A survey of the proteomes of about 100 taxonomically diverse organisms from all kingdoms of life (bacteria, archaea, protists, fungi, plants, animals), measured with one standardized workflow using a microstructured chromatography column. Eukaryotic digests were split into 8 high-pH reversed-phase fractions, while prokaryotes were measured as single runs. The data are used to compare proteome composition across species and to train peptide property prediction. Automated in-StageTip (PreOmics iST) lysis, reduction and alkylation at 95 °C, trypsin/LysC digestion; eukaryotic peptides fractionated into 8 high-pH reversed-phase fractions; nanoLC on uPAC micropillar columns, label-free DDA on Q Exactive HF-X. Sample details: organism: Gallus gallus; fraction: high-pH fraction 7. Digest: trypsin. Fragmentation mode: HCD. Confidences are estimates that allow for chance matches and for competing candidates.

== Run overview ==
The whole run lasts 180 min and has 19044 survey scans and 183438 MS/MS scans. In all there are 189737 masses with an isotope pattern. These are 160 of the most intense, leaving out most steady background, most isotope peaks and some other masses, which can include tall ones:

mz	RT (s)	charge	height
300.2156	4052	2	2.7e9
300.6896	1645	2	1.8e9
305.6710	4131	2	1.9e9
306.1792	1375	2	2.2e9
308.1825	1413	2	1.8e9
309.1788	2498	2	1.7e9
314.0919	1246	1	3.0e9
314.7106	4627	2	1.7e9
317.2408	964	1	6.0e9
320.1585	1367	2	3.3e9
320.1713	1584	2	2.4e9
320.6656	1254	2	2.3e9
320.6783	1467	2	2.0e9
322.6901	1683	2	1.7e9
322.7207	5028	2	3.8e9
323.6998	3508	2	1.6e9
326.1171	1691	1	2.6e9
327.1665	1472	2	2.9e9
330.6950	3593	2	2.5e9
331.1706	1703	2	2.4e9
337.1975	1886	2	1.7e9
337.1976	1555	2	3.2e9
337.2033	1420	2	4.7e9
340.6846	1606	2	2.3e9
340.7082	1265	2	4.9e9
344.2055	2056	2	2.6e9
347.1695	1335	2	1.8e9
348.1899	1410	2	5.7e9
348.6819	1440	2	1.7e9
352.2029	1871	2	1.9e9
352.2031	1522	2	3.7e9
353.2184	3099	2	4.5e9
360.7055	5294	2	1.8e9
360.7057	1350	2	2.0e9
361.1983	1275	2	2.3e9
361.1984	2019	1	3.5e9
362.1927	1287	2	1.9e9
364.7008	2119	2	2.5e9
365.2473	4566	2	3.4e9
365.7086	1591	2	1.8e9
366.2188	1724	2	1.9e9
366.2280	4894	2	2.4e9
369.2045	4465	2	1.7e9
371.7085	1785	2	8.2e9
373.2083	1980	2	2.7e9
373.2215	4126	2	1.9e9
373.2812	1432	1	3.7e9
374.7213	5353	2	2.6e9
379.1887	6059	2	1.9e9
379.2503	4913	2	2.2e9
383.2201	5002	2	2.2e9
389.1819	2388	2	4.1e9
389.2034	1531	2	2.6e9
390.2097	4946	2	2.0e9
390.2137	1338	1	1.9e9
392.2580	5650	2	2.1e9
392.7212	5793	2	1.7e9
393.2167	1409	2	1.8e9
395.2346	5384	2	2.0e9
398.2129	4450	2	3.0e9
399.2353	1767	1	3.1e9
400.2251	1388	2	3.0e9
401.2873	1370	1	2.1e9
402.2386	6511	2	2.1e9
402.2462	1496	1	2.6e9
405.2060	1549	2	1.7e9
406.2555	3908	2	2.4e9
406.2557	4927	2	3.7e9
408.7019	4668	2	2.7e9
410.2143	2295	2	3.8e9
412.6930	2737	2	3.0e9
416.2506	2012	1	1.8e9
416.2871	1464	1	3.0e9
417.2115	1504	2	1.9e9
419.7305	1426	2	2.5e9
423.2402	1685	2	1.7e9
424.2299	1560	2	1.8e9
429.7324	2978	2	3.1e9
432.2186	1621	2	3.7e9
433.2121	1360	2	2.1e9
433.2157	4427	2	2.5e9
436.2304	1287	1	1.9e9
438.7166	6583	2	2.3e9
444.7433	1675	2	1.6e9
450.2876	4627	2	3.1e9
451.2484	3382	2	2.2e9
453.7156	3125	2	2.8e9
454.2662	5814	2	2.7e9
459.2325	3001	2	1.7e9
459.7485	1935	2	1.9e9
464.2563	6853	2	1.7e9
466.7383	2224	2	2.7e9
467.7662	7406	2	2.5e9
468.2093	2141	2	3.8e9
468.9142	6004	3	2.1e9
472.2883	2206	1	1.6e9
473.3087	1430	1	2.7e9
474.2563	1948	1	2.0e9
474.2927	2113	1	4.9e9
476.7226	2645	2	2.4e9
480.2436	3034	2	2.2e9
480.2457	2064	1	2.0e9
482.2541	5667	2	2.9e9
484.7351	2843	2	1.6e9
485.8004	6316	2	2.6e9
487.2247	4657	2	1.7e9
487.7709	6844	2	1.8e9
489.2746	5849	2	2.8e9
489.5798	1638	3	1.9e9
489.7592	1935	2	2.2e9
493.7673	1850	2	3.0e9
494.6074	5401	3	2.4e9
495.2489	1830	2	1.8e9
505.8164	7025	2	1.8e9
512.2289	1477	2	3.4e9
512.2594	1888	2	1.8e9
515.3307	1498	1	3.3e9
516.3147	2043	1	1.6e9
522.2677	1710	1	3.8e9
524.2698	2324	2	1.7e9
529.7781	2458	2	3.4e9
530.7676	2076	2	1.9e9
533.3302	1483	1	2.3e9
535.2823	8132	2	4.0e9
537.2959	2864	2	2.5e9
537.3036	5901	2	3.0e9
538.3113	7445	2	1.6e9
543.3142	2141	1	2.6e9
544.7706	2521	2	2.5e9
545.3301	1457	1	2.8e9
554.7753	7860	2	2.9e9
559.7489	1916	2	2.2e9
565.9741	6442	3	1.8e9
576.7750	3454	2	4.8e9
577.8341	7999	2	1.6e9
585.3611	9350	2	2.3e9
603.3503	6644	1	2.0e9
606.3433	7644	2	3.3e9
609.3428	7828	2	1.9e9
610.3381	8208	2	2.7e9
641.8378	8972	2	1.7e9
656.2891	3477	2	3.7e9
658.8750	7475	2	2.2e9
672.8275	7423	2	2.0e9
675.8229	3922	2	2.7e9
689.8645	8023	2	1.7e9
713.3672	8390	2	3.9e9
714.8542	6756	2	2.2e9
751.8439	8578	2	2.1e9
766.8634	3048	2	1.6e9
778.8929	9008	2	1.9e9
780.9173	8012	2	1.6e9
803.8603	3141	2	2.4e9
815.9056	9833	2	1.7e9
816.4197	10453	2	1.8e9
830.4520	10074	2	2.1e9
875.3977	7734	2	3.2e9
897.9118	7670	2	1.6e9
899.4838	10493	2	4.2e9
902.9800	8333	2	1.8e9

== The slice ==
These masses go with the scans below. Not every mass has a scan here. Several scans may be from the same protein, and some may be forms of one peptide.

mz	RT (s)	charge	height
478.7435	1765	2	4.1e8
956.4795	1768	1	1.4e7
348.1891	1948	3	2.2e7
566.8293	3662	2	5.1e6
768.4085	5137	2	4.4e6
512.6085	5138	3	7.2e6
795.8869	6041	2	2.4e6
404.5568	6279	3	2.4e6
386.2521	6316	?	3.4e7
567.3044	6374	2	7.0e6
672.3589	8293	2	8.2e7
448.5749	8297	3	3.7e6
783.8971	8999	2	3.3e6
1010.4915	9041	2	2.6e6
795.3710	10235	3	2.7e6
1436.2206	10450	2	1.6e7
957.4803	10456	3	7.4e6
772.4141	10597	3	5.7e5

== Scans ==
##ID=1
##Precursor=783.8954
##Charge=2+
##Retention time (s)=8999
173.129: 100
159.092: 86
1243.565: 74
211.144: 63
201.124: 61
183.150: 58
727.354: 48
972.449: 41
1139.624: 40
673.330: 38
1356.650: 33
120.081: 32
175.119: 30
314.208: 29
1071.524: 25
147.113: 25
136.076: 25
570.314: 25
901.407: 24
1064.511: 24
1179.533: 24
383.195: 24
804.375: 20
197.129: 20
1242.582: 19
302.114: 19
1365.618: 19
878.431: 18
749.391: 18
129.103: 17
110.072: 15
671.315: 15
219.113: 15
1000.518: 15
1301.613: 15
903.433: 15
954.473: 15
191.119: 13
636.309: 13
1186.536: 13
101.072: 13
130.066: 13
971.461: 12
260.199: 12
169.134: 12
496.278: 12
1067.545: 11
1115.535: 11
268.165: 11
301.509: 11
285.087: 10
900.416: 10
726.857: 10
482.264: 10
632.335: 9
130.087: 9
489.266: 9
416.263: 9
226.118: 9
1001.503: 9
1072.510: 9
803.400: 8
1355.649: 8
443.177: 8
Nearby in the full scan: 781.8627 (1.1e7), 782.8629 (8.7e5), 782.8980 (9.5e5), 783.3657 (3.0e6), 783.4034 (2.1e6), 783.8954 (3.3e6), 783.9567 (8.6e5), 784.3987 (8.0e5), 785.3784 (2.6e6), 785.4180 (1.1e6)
Matched peaks: y1 +R 175.119; y5 671.315; y7 +TQ[Deamidated] 901.407; y8 +A 972.449; y9 +V 1071.524; y10 +D 1186.536; y11 +G 1243.565; y12 +I 1356.650; y13^2+ +P 727.354; b2 +LP 211.144; b5 +IGD 496.278; a2 183.150; PIG internal 268.165; PIGD internal 383.195; PIGDV internal 482.264; F immonium 120.081; Y immonium 136.076
Candidate sequences:
1. LPIGDVATQ[Deamidated]YFADR - 98%
Protein: T-complex protein 1 subunit eta (CCT7, Q5ZJK8)

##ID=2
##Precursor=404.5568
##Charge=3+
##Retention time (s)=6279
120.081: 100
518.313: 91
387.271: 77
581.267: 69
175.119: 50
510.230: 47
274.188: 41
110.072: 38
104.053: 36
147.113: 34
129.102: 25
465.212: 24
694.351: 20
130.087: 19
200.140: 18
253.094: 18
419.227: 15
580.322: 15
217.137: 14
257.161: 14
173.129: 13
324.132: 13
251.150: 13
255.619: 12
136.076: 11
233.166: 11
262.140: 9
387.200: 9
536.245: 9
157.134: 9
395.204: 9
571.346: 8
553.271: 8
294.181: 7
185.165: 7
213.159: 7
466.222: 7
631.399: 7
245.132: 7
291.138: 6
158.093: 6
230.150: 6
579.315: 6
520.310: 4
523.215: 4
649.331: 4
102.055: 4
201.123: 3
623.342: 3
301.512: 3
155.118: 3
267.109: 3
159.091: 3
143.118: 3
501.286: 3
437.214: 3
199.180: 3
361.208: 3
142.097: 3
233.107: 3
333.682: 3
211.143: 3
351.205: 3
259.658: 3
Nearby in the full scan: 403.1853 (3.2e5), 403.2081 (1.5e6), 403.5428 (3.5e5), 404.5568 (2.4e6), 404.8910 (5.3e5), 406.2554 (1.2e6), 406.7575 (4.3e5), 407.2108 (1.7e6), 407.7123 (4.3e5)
Matched peaks: y1 +R 175.119; y2 +V 274.188; y3 +I 387.271; y4 +M 518.313; y4^2+ 259.658; y5 +I 631.399; b2 +SL 201.123; b3 +H[Carbamidomethyl] 395.204; b4 +D 510.230; b4^2+ 255.619; b5 +A 581.267; b5^2+ 291.138; b6 +I 694.351; y1-NH3 158.093; y2-NH3 257.161; y4-NH3 501.286; a2 173.129; a5 553.271; IV-CO internal 185.165; IV internal 213.159; IM-CO internal 217.137; IM internal 245.132; M immonium 104.053; H immonium 110.072
Candidate sequences:
1. SLH[Carbamidomethyl]DAIMIVR - 60%
2. [Carbamidomethyl]-SLHDAIMIVR - 15%
3. none of these - 25%
Protein: T-complex protein 1 subunit eta (CCT7, Q5ZJK8), if the peptide is right

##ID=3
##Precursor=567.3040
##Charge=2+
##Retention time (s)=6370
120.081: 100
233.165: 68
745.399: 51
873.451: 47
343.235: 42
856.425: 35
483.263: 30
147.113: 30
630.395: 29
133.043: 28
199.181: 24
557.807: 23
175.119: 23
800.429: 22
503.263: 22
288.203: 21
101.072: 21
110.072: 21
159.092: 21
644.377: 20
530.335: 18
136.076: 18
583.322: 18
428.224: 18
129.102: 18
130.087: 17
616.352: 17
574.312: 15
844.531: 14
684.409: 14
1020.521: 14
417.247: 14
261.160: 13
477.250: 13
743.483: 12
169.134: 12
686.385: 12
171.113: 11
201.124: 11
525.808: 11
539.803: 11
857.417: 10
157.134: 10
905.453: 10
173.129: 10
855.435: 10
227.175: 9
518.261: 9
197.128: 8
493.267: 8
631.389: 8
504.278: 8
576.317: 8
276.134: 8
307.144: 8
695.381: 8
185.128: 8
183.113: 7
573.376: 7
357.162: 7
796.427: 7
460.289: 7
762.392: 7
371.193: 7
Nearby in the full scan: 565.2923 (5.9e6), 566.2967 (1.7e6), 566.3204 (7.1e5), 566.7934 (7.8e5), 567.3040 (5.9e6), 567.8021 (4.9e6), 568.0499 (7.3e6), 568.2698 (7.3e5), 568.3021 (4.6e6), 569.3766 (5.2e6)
Matched peaks: y1 +K 147.113; y3 +PV 343.235; y4 +C[Carbamidomethyl] 503.263; y5 +L 616.352; y6 +E 745.399; y7 +Q 873.451; y8 +F 1020.521; b2 +LF 261.160; b4 +QE 518.261; y1-H2O 129.102; y1-NH3 130.087; y7-H2O 855.435; y7-NH3 856.425; y7-H2O^2+ 428.224; a2 233.165; PV-CO internal 169.134; PV internal 197.128; FQ internal 276.134; C[Carbamidomethyl]PV internal 357.162; QEL internal 371.193; Q immonium 101.072; F immonium 120.081; C(cam) immonium 133.043
Candidate sequences:
1. LFQELC[Carbamidomethyl]PVK - 99%
Protein: DnaJ homolog subfamily C member 16 (DNAJC16, Q5ZKZ4)

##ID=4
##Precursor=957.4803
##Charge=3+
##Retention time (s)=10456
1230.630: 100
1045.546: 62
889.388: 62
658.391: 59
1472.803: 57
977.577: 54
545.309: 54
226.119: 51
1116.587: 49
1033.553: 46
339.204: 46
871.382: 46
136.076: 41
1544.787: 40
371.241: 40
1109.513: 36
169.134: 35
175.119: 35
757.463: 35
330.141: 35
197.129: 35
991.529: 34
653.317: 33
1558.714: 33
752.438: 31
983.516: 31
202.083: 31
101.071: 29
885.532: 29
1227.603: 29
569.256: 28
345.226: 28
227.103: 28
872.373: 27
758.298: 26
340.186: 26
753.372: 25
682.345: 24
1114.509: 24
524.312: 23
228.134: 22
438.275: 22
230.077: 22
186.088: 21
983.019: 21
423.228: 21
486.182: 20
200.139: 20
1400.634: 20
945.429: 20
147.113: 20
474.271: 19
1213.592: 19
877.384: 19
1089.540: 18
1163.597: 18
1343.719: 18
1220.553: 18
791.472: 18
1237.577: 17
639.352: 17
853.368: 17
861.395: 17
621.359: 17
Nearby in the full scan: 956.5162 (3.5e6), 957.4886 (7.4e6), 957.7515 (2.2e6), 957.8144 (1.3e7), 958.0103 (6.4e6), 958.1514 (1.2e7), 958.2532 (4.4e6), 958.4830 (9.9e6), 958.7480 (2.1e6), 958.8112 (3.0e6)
Matched peaks: y1 +R 175.119; y3 +AV 345.226; y4 +E 474.271; y5 +A 545.309; y6 +I 658.391; y7 +V 757.463; y8 +Q 885.532; y9 +C[Carbamidomethyl] 1045.546; y10 +A 1116.587; y11 +N 1230.630; y12 +I 1343.719; y14 +SN 1544.787; y18^2+ 991.529; b9 889.388; b11 +PQ 1114.509; b12 +L 1227.603; y11-NH3 1213.592; y18-NH3^2+ 983.019; b5-H2O 486.182; b8-H2O 758.298; b9-H2O 871.382; b9-NH3 872.373; a9 861.395; QG internal 186.088; NI-CO internal 200.139; SN internal 202.083; PQ internal 226.119; NI internal 228.134; IPQ internal 339.204; PQLV internal 438.275; PQLVSN internal 639.352; Q immonium 101.071; y18-NH3^2+ iso1 983.516
Candidate sequences:
1. EGTDTSQGIPQLVSNINAC[Carbamidomethyl]QVIAEAVR - 99%
Protein: T-complex protein 1 subunit eta (CCT7, Q5ZJK8)

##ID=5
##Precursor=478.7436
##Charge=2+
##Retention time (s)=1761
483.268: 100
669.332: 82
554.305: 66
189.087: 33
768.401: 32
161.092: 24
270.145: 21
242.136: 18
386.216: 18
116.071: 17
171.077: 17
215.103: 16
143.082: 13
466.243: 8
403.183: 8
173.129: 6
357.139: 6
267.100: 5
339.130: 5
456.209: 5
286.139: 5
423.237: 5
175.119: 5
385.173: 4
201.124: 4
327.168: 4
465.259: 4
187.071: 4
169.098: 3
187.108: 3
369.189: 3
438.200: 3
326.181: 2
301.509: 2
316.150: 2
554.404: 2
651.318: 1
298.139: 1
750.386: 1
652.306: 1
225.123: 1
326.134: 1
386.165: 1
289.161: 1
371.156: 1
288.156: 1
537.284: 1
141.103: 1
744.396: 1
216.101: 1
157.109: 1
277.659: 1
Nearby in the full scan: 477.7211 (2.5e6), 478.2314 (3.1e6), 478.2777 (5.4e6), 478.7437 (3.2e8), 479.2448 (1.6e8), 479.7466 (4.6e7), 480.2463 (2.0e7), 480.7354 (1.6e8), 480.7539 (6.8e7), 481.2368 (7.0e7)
Matched peaks: y1 +R 175.119; y3 +GG 289.161; y4 +P 386.216; y5 +P 483.268; y5^2+ 242.136; y6 +A 554.305; y6^2+ 277.659; y7 +D 669.332; y8 +V 768.401; b2 +ST 189.087; b3 +V 288.156; b4 +D 403.183; y1-H2O 157.109; y4-NH3 369.189; y5-NH3 466.243; y6-NH3 537.284; y7-H2O 651.318; y7-NH3 652.306; y8-H2O 750.386; b2-H2O 171.077; b3-H2O 270.145; b4-H2O 385.173; b5-H2O 456.209; a2 161.092; AP-CO internal 141.103; AP internal 169.098; TV-CO internal 173.129; DA internal 187.071; VD-CO internal 187.108; TV internal 201.124; VD internal 215.103; VDA internal 286.139; TVD-H2O internal 298.139; TVD internal 316.150
Candidate sequences:
1. STVDAPPGGR - 99%
Protein: T-complex protein 1 subunit eta (CCT7, Q5ZJK8)

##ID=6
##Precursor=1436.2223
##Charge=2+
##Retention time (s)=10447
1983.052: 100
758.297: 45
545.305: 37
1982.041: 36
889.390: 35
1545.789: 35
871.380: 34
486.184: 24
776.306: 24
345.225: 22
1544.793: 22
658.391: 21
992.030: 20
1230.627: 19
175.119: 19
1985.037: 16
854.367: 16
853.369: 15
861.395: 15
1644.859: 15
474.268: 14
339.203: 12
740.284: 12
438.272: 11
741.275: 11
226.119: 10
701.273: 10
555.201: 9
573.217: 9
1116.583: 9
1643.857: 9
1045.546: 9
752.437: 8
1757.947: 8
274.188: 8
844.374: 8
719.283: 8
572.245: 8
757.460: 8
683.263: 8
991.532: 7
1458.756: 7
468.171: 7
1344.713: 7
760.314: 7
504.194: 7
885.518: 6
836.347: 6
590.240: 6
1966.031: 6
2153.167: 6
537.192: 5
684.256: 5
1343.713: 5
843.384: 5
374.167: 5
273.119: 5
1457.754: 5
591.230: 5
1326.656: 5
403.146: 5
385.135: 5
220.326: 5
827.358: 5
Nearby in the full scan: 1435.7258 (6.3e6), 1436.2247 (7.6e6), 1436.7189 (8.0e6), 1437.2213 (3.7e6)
Matched peaks: y1 +R 175.119; y2 +V 274.188; y3 +A 345.225; y4 +E 474.268; y5 +A 545.305; y6 +I 658.391; y7 +V 757.460; y8 +Q 885.518; y9 +C[Carbamidomethyl] 1045.546; y10 +A 1116.583; y11 +N 1230.627; y12 +I 1343.713; y13 +N 1457.754; y14 +S 1544.793; y15 +V 1643.857; y18 +PQL 1982.041; y18^2+ 991.532; b4 403.146; b5 +T 504.194; b6 +S 591.230; b7 +Q 719.283; b8 +G 776.306; b9 +I 889.390; b13 1326.656; b4-H2O 385.135; b5-H2O 486.184; b6-H2O 573.217; b7-H2O 701.273; b8-H2O 758.297; b9-H2O 871.380; a9 861.395; PQ internal 226.119; SQG internal 273.119; IPQ internal 339.203; TSQG internal 374.167; PQLV internal 438.272; y18^2+ iso1 992.030; y12 iso1 1344.713; y13 iso1 1458.756; y14 iso1 1545.789; y15 iso1 1644.859; y18 iso1 1983.052
Candidate sequences:
1. EGTDTSQGIPQLVSNINAC[Carbamidomethyl]QVIAEAVR selected as M+1 - 98%
Protein: T-complex protein 1 subunit eta (CCT7, Q5ZJK8)

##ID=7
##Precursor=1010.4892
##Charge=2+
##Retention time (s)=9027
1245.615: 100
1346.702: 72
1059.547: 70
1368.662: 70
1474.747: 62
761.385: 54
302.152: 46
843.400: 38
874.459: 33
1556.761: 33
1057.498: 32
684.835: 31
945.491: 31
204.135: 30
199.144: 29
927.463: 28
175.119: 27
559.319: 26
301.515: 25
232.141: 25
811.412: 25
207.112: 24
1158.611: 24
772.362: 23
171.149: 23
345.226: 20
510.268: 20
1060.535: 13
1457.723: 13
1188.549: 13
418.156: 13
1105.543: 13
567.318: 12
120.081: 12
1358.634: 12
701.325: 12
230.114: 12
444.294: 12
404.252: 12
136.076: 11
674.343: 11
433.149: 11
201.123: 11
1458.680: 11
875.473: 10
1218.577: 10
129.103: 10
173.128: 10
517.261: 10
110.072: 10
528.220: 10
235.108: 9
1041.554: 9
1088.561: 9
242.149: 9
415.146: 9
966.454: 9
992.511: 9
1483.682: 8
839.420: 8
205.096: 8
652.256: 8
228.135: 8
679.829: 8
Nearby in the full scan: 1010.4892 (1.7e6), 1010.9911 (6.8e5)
Matched peaks: y1 +R 175.119; y2 +G 232.141; y3 +L 345.226; y4 +V 444.294; y5 +D 559.319; y6 +D 674.343; y7 +S 761.385; y8 +L 874.459; y9 +A 945.491; y10 +N 1059.547; y11 +V 1158.611; y13 +TS 1346.702; y14 +Q 1474.747; b5 433.149; y14-NH3 1457.723; y19-NH3^2+ 966.454; b5-H2O 415.146; b6-H2O 528.220
Candidate sequences:
1. AC[Carbamidomethyl]GGSIQTSVNALSDDVLGR - 99%
Protein: T-complex protein 1 subunit eta (CCT7, Q5ZJK8)

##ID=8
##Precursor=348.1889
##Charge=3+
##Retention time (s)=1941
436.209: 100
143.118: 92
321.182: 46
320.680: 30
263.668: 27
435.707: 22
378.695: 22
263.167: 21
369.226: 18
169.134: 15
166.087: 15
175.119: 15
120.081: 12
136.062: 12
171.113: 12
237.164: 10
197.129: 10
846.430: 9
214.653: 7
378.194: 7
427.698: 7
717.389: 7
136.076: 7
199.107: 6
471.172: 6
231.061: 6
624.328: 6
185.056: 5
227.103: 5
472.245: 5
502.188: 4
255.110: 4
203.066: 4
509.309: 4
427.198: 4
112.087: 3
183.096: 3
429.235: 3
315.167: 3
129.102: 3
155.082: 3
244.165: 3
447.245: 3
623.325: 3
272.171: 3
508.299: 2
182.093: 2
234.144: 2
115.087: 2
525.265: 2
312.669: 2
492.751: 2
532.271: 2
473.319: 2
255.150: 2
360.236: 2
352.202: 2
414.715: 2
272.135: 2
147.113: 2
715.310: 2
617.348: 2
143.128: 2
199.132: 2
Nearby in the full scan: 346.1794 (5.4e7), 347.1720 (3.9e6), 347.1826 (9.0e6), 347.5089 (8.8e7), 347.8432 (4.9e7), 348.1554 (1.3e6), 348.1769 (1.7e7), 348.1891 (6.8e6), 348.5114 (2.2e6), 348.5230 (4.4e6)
Matched peaks: y1 +R 175.119; y2 +K[Carbamidomethyl] 360.236; y3 +L 473.319; y3^2+ 237.164; y5 +ED 717.389; y6 +E 846.430; y7^2+ +P 472.245; y7^3+ 315.167; b2 +VP 197.129; y6-H2O^2+ 414.715; a2 169.134; R-NH3 immonium 112.087
Candidate sequences:
1. VPEEDLK[Carbamidomethyl]R - 40%
2. none of these - 60%
Protein: T-complex protein 1 subunit eta (CCT7, Q5ZJK8), if the peptide is right

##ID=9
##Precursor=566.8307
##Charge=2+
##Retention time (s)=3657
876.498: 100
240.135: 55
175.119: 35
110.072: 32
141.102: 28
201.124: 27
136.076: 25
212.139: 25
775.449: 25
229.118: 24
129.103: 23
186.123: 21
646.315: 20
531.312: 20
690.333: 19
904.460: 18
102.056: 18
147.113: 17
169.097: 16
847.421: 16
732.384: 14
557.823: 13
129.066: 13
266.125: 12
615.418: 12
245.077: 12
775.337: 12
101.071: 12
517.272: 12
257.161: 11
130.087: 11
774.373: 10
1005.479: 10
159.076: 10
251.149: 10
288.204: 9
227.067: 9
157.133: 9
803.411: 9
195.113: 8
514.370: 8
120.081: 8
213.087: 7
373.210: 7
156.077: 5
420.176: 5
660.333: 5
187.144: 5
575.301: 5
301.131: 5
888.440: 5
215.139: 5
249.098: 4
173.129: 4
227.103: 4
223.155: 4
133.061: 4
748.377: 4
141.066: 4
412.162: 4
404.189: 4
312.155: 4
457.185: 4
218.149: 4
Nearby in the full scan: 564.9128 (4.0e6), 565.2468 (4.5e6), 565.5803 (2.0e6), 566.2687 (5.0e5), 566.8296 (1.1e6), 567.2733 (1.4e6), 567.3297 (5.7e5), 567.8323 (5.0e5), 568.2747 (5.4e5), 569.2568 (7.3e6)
Matched peaks: y1 +R 175.119; y2 +L 288.204; y4 +II 514.370; y5 +T 615.418; y6 +C[Carbamidomethyl] 775.449; y7 +T 876.498; y8^2+ +K[Carbamidomethyl] 531.312; b2 +AK[Carbamidomethyl] 257.161; b2-NH3 240.135; prec-H2O^2+ 557.823
Candidate sequences:
1. AK[Carbamidomethyl]TC[Carbamidomethyl]TIILR - 70%
2. none of these - 30%
Protein: T-complex protein 1 subunit eta (CCT7, Q5ZJK8), if the peptide is right

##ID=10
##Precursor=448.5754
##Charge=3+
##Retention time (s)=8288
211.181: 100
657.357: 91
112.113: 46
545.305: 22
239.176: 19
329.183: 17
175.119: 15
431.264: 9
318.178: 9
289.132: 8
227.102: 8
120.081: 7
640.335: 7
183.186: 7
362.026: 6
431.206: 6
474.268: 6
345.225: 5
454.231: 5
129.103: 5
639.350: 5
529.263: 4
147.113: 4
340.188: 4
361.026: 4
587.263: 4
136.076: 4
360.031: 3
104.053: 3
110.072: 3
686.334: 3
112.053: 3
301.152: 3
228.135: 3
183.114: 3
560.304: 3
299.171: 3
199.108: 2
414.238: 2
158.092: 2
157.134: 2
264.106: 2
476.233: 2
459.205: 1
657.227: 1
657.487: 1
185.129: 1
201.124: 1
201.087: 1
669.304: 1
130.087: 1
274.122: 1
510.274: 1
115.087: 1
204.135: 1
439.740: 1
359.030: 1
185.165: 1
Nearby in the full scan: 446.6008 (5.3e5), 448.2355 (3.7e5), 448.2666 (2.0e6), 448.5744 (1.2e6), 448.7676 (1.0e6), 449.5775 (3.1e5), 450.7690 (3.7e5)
Relative to scan 4, the neutral mass is about 1526.71 Da lighter. The peaks in common include scan 4's y1, y3, y4 and y5.
Matched peaks: y1 +R 175.119; y3 +AV 345.225; y4 +E 474.268; y5 +A 545.305; b2 +IN 228.135; b3 +A 299.171; b4 +C[Carbamidomethyl] 459.205; b5 +Q 587.263; b6 +V 686.334; y1-NH3 158.092; b6-NH3 669.304; a4 431.206
Candidate sequences:
1. INAC[Carbamidomethyl]QVIAEAVR - 90%
Protein: T-complex protein 1 subunit eta (CCT7, Q5ZJK8)

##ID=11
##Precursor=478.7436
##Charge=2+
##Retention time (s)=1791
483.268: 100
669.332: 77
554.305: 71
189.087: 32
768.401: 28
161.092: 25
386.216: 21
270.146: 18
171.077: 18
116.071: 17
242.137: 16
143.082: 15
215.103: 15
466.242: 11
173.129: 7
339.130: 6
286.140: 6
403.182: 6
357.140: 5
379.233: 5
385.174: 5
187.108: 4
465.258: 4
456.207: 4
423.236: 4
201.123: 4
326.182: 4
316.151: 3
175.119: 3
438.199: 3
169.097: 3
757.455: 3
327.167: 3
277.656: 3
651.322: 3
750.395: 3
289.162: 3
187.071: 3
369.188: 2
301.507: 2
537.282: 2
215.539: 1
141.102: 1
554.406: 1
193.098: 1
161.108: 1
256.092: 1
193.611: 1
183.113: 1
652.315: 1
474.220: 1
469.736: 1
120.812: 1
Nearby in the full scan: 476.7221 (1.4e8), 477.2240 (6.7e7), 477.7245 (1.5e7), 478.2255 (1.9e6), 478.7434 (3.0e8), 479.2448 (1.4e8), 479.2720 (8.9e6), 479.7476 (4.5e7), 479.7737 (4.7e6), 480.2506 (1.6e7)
The same precursor as scan 5. Shared peaks include that scan's y3, y4, y5, y5^2+, y6, y6^2+, y7 and y8.
Matched peaks: y1 +R 175.119; y3 +GG 289.162; y4 +P 386.216; y5 +P 483.268; y5^2+ 242.137; y6 +A 554.305; y6^2+ 277.656; y7 +D 669.332; y8 +V 768.401; b2 +ST 189.087; b4 +VD 403.182; b5 +A 474.220; y4-NH3 369.188; y5-NH3 466.242; y6-NH3 537.282; y7-H2O 651.322; y8-H2O 750.395; b2-H2O 171.077; b3-H2O 270.146; b4-H2O 385.174; b5-H2O 456.207; a2 161.092; prec-H2O^2+ 469.736; AP-CO internal 141.102; AP internal 169.097; TV-CO internal 173.129; TV-H2O internal 183.113; DA internal 187.071; VD-CO internal 187.108; TV internal 201.123; VD internal 215.103; VDA internal 286.140; TVD internal 316.151
Candidate sequences:
1. STVDAPPGGR - 99%
Protein: T-complex protein 1 subunit eta (CCT7, Q5ZJK8)

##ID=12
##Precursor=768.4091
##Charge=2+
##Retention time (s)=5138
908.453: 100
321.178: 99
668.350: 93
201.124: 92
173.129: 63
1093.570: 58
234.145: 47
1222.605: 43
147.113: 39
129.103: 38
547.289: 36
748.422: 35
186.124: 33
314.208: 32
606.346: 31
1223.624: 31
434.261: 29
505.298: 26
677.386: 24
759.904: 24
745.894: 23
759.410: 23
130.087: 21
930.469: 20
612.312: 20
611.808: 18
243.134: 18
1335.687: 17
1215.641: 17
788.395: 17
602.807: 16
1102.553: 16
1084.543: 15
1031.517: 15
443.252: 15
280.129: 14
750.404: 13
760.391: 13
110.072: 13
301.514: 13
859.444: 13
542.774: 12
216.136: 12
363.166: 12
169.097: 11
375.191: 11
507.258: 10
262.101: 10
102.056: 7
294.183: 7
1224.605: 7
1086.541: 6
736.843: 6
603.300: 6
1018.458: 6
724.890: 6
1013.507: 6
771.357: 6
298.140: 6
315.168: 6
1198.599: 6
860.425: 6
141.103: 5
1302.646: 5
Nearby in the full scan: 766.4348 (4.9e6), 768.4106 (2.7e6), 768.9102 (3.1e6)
Matched peaks: y1 +K 147.113; y2 +S 234.145; y3 +S 321.178; y4 +L 434.261; y5 +A 505.298; y6 +T 606.346; y7 +A 677.386; y8 +A 748.422; y9 +C[Carbamidomethyl] 908.453; y10 +K[Carbamidomethyl] 1093.570; y10^2+ 547.289; y11 +E 1222.605; y11^2+ 611.808; y12 +L 1335.687; y12^2+ 668.350; y13^2+ +L 724.890; b2 +SL 201.124; b3 +L 314.208; b4 +E 443.252; b6 +K[Carbamidomethyl]C[Carbamidomethyl] 788.395; b7 +A 859.444; b8 +A 930.469; b9 +T 1031.517; b10 +A 1102.553; b11 +L 1215.641; y1-H2O 129.103; y1-NH3 130.087; y2-H2O 216.136; y11-H2O^2+ 602.807; y11-NH3^2+ 603.300; b9-H2O 1013.507; b9-H2O^2+ 507.258; b10-H2O 1084.543; b10-H2O^2+ 542.774; a2 173.129; prec-H2O^2+ 759.410; prec-NH3^2+ 759.904; LE internal 243.134; EK[Carbamidomethyl] internal 315.168; E immonium 102.056; y11^2+ iso1 612.312
Candidate sequences:
1. SLLEK[Carbamidomethyl]C[Carbamidomethyl]AATALSSK - 90%
Protein: T-complex protein 1 subunit eta (CCT7, Q5ZJK8)

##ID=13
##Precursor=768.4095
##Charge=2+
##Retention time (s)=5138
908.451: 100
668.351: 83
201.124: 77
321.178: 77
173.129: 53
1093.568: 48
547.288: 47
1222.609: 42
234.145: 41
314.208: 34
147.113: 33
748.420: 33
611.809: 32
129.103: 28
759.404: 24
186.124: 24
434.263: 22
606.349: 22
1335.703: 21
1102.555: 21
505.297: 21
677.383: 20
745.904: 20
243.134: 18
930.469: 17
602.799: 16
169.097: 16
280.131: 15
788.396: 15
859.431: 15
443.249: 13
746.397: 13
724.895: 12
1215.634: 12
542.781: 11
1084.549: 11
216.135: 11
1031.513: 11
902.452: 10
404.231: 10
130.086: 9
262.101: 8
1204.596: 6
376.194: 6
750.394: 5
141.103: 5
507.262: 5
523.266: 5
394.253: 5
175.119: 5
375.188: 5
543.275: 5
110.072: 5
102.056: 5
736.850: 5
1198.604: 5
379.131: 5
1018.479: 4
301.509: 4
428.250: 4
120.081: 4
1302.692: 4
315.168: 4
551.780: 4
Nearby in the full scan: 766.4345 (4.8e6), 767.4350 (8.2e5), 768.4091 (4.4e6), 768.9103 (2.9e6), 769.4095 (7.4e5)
The same precursor as scan 12 and at about the same time. Recurring here: scan 12's y9, y10, y10^2+, y11, y11^2+, y12, y12^2+ and y13^2+.
Matched peaks: y1 +K 147.113; y2 +S 234.145; y3 +S 321.178; y4 +L 434.263; y5 +A 505.297; y6 +T 606.349; y7 +A 677.383; y8 +A 748.420; y9 +C[Carbamidomethyl] 908.451; y10 +K[Carbamidomethyl] 1093.568; y10^2+ 547.288; y11 +E 1222.609; y11^2+ 611.809; y12 +L 1335.703; y12^2+ 668.351; y13^2+ +L 724.895; b2 +SL 201.124; b3 +L 314.208; b4 +E 443.249; b6 +K[Carbamidomethyl]C[Carbamidomethyl] 788.396; b7 +A 859.431; b8 +A 930.469; b9 +T 1031.513; b10 +A 1102.555; b10^2+ 551.780; b11 +L 1215.634; y1-H2O 129.103; y1-NH3 130.086; y2-H2O 216.135; y11-H2O 1204.596; y11-H2O^2+ 602.799; b9-H2O^2+ 507.262; b10-H2O 1084.549; b10-H2O^2+ 542.781; b10-NH3^2+ 543.275; b11-NH3 1198.604; a2 173.129; prec-H2O^2+ 759.404; LE internal 243.134; EK[Carbamidomethyl] internal 315.168; LEK[Carbamidomethyl] internal 428.250; E immonium 102.056
Candidate sequences:
1. SLLEK[Carbamidomethyl]C[Carbamidomethyl]AATALSSK - 90%
Protein: T-complex protein 1 subunit eta (CCT7, Q5ZJK8)

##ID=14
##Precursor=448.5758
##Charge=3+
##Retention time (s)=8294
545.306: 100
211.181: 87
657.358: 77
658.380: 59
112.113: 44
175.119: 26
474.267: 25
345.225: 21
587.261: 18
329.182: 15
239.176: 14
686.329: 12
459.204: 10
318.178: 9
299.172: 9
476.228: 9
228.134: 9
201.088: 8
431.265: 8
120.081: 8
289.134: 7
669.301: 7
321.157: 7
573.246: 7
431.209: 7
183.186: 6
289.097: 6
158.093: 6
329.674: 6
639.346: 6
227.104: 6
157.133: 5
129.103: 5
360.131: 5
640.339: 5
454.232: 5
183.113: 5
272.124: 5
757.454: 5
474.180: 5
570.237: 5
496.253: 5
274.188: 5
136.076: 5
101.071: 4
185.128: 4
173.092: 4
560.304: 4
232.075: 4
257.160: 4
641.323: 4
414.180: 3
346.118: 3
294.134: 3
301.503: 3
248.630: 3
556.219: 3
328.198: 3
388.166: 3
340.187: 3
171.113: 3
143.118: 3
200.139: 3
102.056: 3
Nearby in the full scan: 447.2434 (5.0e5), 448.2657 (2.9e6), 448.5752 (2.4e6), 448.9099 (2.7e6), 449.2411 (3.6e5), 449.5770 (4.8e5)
Same precursor as scan 10 and at about the same time. Recurring here: scan 10's b3, b4, b5, b6, y1, y3, y4 and y5.
Matched peaks: y1 +R 175.119; y2 +V 274.188; y3 +A 345.225; y4 +E 474.267; y5 +A 545.306; y7 +VI 757.454; b2 +IN 228.134; b3 +A 299.172; b4 +C[Carbamidomethyl] 459.204; b5 +Q 587.261; b6 +V 686.329; y1-NH3 158.093; y2-NH3 257.160; y3-NH3 328.198; b5-NH3 570.237; b6-NH3 669.301; a2 200.139; a4 431.209; AV-CO internal 143.118; IA-CO internal 157.133; AV internal 171.113; AE-CO internal 173.092; IA internal 185.128; AE internal 201.088; AC[Carbamidomethyl] internal 232.075; AEA internal 272.124; C[Carbamidomethyl]Q internal 289.097; NAC[Carbamidomethyl] internal 346.118; AC[Carbamidomethyl]Q internal 360.131; C[Carbamidomethyl]QV internal 388.166; NAC[Carbamidomethyl]Q internal 474.180; Q immonium 101.071; E immonium 102.056
Candidate sequences:
1. INAC[Carbamidomethyl]QVIAEAVR - 99%
Protein: T-complex protein 1 subunit eta (CCT7, Q5ZJK8)

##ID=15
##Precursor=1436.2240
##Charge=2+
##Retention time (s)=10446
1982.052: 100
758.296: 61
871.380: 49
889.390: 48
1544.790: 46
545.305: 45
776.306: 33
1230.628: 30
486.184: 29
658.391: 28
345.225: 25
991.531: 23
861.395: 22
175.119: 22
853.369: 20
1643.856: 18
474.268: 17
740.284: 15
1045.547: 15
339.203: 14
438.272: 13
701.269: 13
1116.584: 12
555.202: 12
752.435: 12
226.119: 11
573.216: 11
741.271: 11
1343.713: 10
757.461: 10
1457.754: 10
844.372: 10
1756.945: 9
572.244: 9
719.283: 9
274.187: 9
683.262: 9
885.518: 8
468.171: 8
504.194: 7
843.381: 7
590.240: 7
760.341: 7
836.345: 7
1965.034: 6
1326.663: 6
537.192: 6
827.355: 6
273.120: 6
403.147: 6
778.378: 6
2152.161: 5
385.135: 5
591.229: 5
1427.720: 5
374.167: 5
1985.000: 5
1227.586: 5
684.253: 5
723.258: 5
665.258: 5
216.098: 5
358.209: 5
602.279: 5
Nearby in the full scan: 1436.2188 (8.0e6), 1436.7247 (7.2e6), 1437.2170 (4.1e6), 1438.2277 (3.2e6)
Matched peaks: y1 +R 175.119; y2 +V 274.187; y3 +A 345.225; y4 +E 474.268; y5 +A 545.305; y6 +I 658.391; y7 +V 757.461; y8 +Q 885.518; y9 +C[Carbamidomethyl] 1045.547; y10 +A 1116.584; y11 +N 1230.628; y12 +I 1343.713; y13 +N 1457.754; y14 +S 1544.790; y15 +V 1643.856; y16 +L 1756.945; y18 +PQ 1982.052; y18^2+ 991.531; y20 +GI 2152.161; b4 403.147; b5 +T 504.194; b6 +S 591.229; b7 +Q 719.283; b8 +G 776.306; b9 +I 889.390; b12 +PQL 1227.586; b13 +V 1326.663; y18-NH3 1965.034; b4-H2O 385.135; b5-H2O 486.184; b6-H2O 573.216; b7-H2O 701.269; b8-H2O 758.296; b9-H2O 871.380; a9 861.395; SQ internal 216.098; PQ internal 226.119; SQG internal 273.120; IPQ internal 339.203; TSQG internal 374.167; PQLV internal 438.272
Candidate sequences:
1. EGTDTSQGIPQLVSNINAC[Carbamidomethyl]QVIAEAVR selected as M+1 - 99%
Protein: T-complex protein 1 subunit eta (CCT7, Q5ZJK8)

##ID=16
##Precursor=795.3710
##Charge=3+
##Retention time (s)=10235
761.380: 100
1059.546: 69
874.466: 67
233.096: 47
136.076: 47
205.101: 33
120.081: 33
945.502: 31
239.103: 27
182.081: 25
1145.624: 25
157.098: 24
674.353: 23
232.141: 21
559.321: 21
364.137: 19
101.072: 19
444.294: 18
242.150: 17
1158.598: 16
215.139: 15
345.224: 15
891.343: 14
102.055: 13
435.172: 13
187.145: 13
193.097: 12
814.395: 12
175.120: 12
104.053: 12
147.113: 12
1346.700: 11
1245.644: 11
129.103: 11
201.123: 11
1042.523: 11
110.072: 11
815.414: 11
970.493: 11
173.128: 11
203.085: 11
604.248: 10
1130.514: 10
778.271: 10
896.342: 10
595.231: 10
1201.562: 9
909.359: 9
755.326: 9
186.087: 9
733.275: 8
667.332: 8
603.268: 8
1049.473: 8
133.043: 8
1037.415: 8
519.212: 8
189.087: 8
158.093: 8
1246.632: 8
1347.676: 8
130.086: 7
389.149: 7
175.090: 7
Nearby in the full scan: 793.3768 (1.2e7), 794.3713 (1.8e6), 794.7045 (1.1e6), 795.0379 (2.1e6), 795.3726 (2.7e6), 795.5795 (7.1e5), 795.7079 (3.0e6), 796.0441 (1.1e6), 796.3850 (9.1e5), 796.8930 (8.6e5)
Matched peaks: y1 +R 175.120; y2 +G 232.141; y3 +L 345.224; y4 +V 444.294; y5 +D 559.321; y6 +D 674.353; y7 +S 761.380; y8 +L 874.466; y9 +A 945.502; y10 +N 1059.546; y12 +SV 1245.644; y13 +T 1346.700; b2 +TM 233.096; b3 +M 364.137; b4 +A 435.172; b9 909.359; b10 +Q 1037.415; y1-NH3 158.093; y10-NH3 1042.523; b8-H2O 778.271; a2 205.101; SI-CO internal 173.128; MA-CO internal 175.090; NA internal 186.087; TS internal 189.087; SI internal 201.123; MA internal 203.085; IQ internal 242.150; Q immonium 101.072; M immonium 104.053; C(cam) immonium 133.043
Candidate sequences:
1. TMMAC[Carbamidomethyl]GGSIQTSVNALSDDVLGR selected as M+1 - 99%
Protein: T-complex protein 1 subunit eta (CCT7, Q5ZJK8)

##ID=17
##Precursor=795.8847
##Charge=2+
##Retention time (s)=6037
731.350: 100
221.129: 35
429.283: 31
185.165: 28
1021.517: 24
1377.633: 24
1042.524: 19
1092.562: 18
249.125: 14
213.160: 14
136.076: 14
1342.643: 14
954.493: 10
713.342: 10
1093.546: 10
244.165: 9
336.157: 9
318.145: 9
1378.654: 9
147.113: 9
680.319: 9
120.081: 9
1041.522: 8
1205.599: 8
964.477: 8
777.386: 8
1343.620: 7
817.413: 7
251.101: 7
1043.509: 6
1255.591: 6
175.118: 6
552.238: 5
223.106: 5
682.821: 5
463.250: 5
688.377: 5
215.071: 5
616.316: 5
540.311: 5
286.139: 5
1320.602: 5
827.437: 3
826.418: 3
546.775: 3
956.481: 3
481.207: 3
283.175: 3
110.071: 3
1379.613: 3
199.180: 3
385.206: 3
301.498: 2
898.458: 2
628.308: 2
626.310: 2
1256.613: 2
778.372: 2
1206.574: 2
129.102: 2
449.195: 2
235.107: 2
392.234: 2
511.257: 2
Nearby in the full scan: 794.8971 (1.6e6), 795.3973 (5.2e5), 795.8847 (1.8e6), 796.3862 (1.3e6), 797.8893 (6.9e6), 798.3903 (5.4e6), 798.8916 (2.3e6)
Matched peaks: y1 +K 147.113; y3 +PK[Carbamidomethyl] 429.283; y5 +MQ 688.377; y6 +E 817.413; y7 +F 964.477; y8 +G 1021.517; y8^2+ 511.257; y9 +A 1092.562; y9^2+ 546.775; y10 +Y 1255.591; y10^2+ 628.308; y11 +S 1342.643; b2 +TF 249.125; b3 +S 336.157; y1-H2O 129.102; y4-NH3 540.311; b3-H2O 318.145; b4-H2O 481.207; b5-H2O 552.238; a2 221.129; F immonium 120.081; Y immonium 136.076
Candidate sequences:
1. TFSYAGFEMQPK[Carbamidomethyl]K - 75%
2. none of these - 25%
Protein: T-complex protein 1 subunit eta (CCT7, Q5ZJK8), if the peptide is right

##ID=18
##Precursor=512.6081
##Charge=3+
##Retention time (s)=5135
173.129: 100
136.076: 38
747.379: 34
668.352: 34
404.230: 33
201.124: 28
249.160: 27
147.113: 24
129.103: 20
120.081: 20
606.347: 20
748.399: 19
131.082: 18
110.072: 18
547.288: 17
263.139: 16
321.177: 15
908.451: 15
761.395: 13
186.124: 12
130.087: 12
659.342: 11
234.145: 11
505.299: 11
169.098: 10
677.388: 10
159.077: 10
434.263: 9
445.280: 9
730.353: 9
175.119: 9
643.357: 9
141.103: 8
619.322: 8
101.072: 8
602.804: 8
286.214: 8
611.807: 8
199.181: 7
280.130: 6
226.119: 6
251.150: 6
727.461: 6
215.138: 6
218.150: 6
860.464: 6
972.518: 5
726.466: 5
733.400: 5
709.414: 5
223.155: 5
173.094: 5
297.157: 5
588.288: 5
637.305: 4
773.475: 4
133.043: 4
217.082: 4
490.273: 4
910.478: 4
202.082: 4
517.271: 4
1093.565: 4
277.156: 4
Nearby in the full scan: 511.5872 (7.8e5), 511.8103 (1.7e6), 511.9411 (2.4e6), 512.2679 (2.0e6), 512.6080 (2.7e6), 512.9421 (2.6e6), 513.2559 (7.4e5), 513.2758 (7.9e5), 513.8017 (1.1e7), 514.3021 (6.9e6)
Same neutral mass as scan 12, at another charge and at about the same time. Recurring here: that scan's y5, y6, y7, y9, y10, y10^2+, y11^2+ and y12^2+.
Matched peaks: y1 +K 147.113; y2 +S 234.145; y3 +S 321.177; y4 +L 434.263; y5 +A 505.299; y6 +T 606.347; y7 +A 677.388; y9 +C[Carbamidomethyl]A 908.451; y10 +K[Carbamidomethyl] 1093.565; y10^2+ 547.288; y11^2+ +E 611.807; y12^2+ +L 668.352; b2 +SL 201.124; y1-H2O 129.103; y1-NH3 130.087; y11-H2O^2+ 602.804; y12-H2O^2+ 659.342; a2 173.129; a3 286.214; AT internal 173.094; C(cam) immonium 133.043
Candidate sequences:
1. SLLEK[Carbamidomethyl]C[Carbamidomethyl]AATALSSK - 90%
Protein: T-complex protein 1 subunit eta (CCT7, Q5ZJK8)

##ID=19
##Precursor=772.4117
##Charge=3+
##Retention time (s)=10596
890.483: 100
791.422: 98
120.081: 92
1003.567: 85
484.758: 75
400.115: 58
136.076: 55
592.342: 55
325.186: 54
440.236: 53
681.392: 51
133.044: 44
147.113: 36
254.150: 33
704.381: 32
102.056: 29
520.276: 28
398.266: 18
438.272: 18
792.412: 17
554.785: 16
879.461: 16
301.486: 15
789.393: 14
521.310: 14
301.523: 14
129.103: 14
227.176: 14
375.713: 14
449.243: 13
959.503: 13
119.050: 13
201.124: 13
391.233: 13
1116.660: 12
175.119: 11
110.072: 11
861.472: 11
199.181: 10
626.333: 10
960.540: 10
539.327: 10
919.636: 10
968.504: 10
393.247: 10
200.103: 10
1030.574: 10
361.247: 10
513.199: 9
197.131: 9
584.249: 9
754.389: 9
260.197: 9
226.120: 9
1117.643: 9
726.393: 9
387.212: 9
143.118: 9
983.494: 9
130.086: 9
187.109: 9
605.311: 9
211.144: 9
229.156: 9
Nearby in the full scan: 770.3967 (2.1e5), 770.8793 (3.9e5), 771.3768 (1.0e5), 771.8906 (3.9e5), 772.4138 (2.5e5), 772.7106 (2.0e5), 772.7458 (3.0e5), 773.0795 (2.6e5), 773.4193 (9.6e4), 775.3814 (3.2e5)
Matched peaks: y1 +K 147.113; y2 +I 260.197; y3 +T 361.247; y5 +DE 605.311; y6 +V 704.381; y7 +S 791.422; y8 +V 890.483; y9 +I 1003.567; y10 +L 1116.660; b2 +[Delta:H(2)C(2)]-IN 254.150; b3 +A 325.186; b4 +L 438.272; b5 +T 539.327; b7 +AA 681.392; b10 +SEA 968.504; y1-H2O 129.103; y1-NH3 130.086; y7-H2O^2+ 387.212; b5-H2O 521.310; b6-H2O 592.342; b9-H2O 879.461; VS internal 187.109; LI-CO internal 199.181; LI internal 227.176; E immonium 102.056; C(cam) immonium 133.044
Candidate sequences:
1. [Delta:H(2)C(2)]-INALTAASEAAC[Carbamidomethyl]LIVSVDETIK - 85%
2. none of these - 15%
Protein: T-complex protein 1 subunit eta (CCT7, Q5ZJK8)

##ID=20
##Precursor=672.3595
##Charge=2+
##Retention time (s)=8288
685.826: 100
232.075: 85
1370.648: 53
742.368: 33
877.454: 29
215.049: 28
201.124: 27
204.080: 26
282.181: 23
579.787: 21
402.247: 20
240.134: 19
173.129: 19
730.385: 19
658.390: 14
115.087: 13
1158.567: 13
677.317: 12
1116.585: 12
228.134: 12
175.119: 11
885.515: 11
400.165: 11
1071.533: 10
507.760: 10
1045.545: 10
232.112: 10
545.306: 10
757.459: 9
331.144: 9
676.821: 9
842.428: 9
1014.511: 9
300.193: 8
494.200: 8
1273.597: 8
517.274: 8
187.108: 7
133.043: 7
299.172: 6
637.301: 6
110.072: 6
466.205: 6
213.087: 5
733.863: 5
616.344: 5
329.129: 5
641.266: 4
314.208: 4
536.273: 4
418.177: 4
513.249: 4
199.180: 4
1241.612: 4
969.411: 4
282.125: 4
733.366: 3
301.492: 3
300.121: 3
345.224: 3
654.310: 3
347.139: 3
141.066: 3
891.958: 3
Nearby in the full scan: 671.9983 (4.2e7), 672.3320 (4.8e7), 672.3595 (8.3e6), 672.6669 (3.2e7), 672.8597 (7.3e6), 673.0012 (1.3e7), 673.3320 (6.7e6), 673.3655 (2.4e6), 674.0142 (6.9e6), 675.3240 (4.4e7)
The same neutral mass as scan 10, in a different charge state and at about the same time. Recurring here: scan 10's b2, b3, y1, y3 and y5.
Matched peaks: y1 +R 175.119; y3 +AV 345.224; y5 +AE 545.306; y6 +I 658.390; y7 +V 757.459; y8 +Q 885.515; y9 +C[Carbamidomethyl] 1045.545; y10 +A 1116.585; b2 +IN 228.134; b3 +A 299.172; C(cam) immonium 133.043
Candidate sequences:
1. INAC[Carbamidomethyl]QVIAEAVR - 90%
Protein: T-complex protein 1 subunit eta (CCT7, Q5ZJK8)

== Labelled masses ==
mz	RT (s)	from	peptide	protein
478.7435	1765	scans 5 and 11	STVDAPPGGR	CCT7
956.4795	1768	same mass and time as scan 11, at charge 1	STVDAPPGGR	CCT7
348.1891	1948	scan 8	VPEEDLK[Carbamidomethyl]R (only a guess)	CCT7, if the peptide is right
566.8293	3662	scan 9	AK[Carbamidomethyl]TC[Carbamidomethyl]TIILR (uncertain)	CCT7, if the peptide is right
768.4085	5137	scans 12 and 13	SLLEK[Carbamidomethyl]C[Carbamidomethyl]AATALSSK	CCT7
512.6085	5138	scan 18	SLLEK[Carbamidomethyl]C[Carbamidomethyl]AATALSSK	CCT7
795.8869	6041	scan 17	TFSYAGFEMQPK[Carbamidomethyl]K (uncertain)	CCT7, if the peptide is right
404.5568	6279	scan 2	SLH[Carbamidomethyl]DAIMIVR (uncertain)	CCT7, if the peptide is right
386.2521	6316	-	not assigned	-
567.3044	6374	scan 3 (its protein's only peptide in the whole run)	LFQELC[Carbamidomethyl]PVK	DNAJC16 (rests on one peptide)
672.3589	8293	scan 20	INAC[Carbamidomethyl]QVIAEAVR	CCT7
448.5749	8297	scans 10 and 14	INAC[Carbamidomethyl]QVIAEAVR	CCT7
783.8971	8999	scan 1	LPIGDVATQ[Deamidated]YFADR	CCT7
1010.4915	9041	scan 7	AC[Carbamidomethyl]GGSIQTSVNALSDDVLGR	CCT7
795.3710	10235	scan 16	TMMAC[Carbamidomethyl]GGSIQTSVNALSDDVLGR selected as M+1	CCT7
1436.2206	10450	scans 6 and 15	EGTDTSQGIPQLVSNINAC[Carbamidomethyl]QVIAEAVR selected as M+1	CCT7
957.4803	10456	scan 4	EGTDTSQGIPQLVSNINAC[Carbamidomethyl]QVIAEAVR	CCT7
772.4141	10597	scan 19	[Delta:H(2)C(2)]-INALTAASEAAC[Carbamidomethyl]LIVSVDETIK	CCT7

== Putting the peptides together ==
- Scans 1, 4, 5, 6, 7, 10, 11, 12, 13, 14, 15, 16, 18, 19 and 20: 8 peptides of T-complex protein 1 subunit eta (CCT7, Q5ZJK8). These scans cover residues 11-37, 153-166, 293-306, 322-344, 500-521 and 525-534 of its 553 residues. Scans 2, 8, 9 and 17 may belong here too.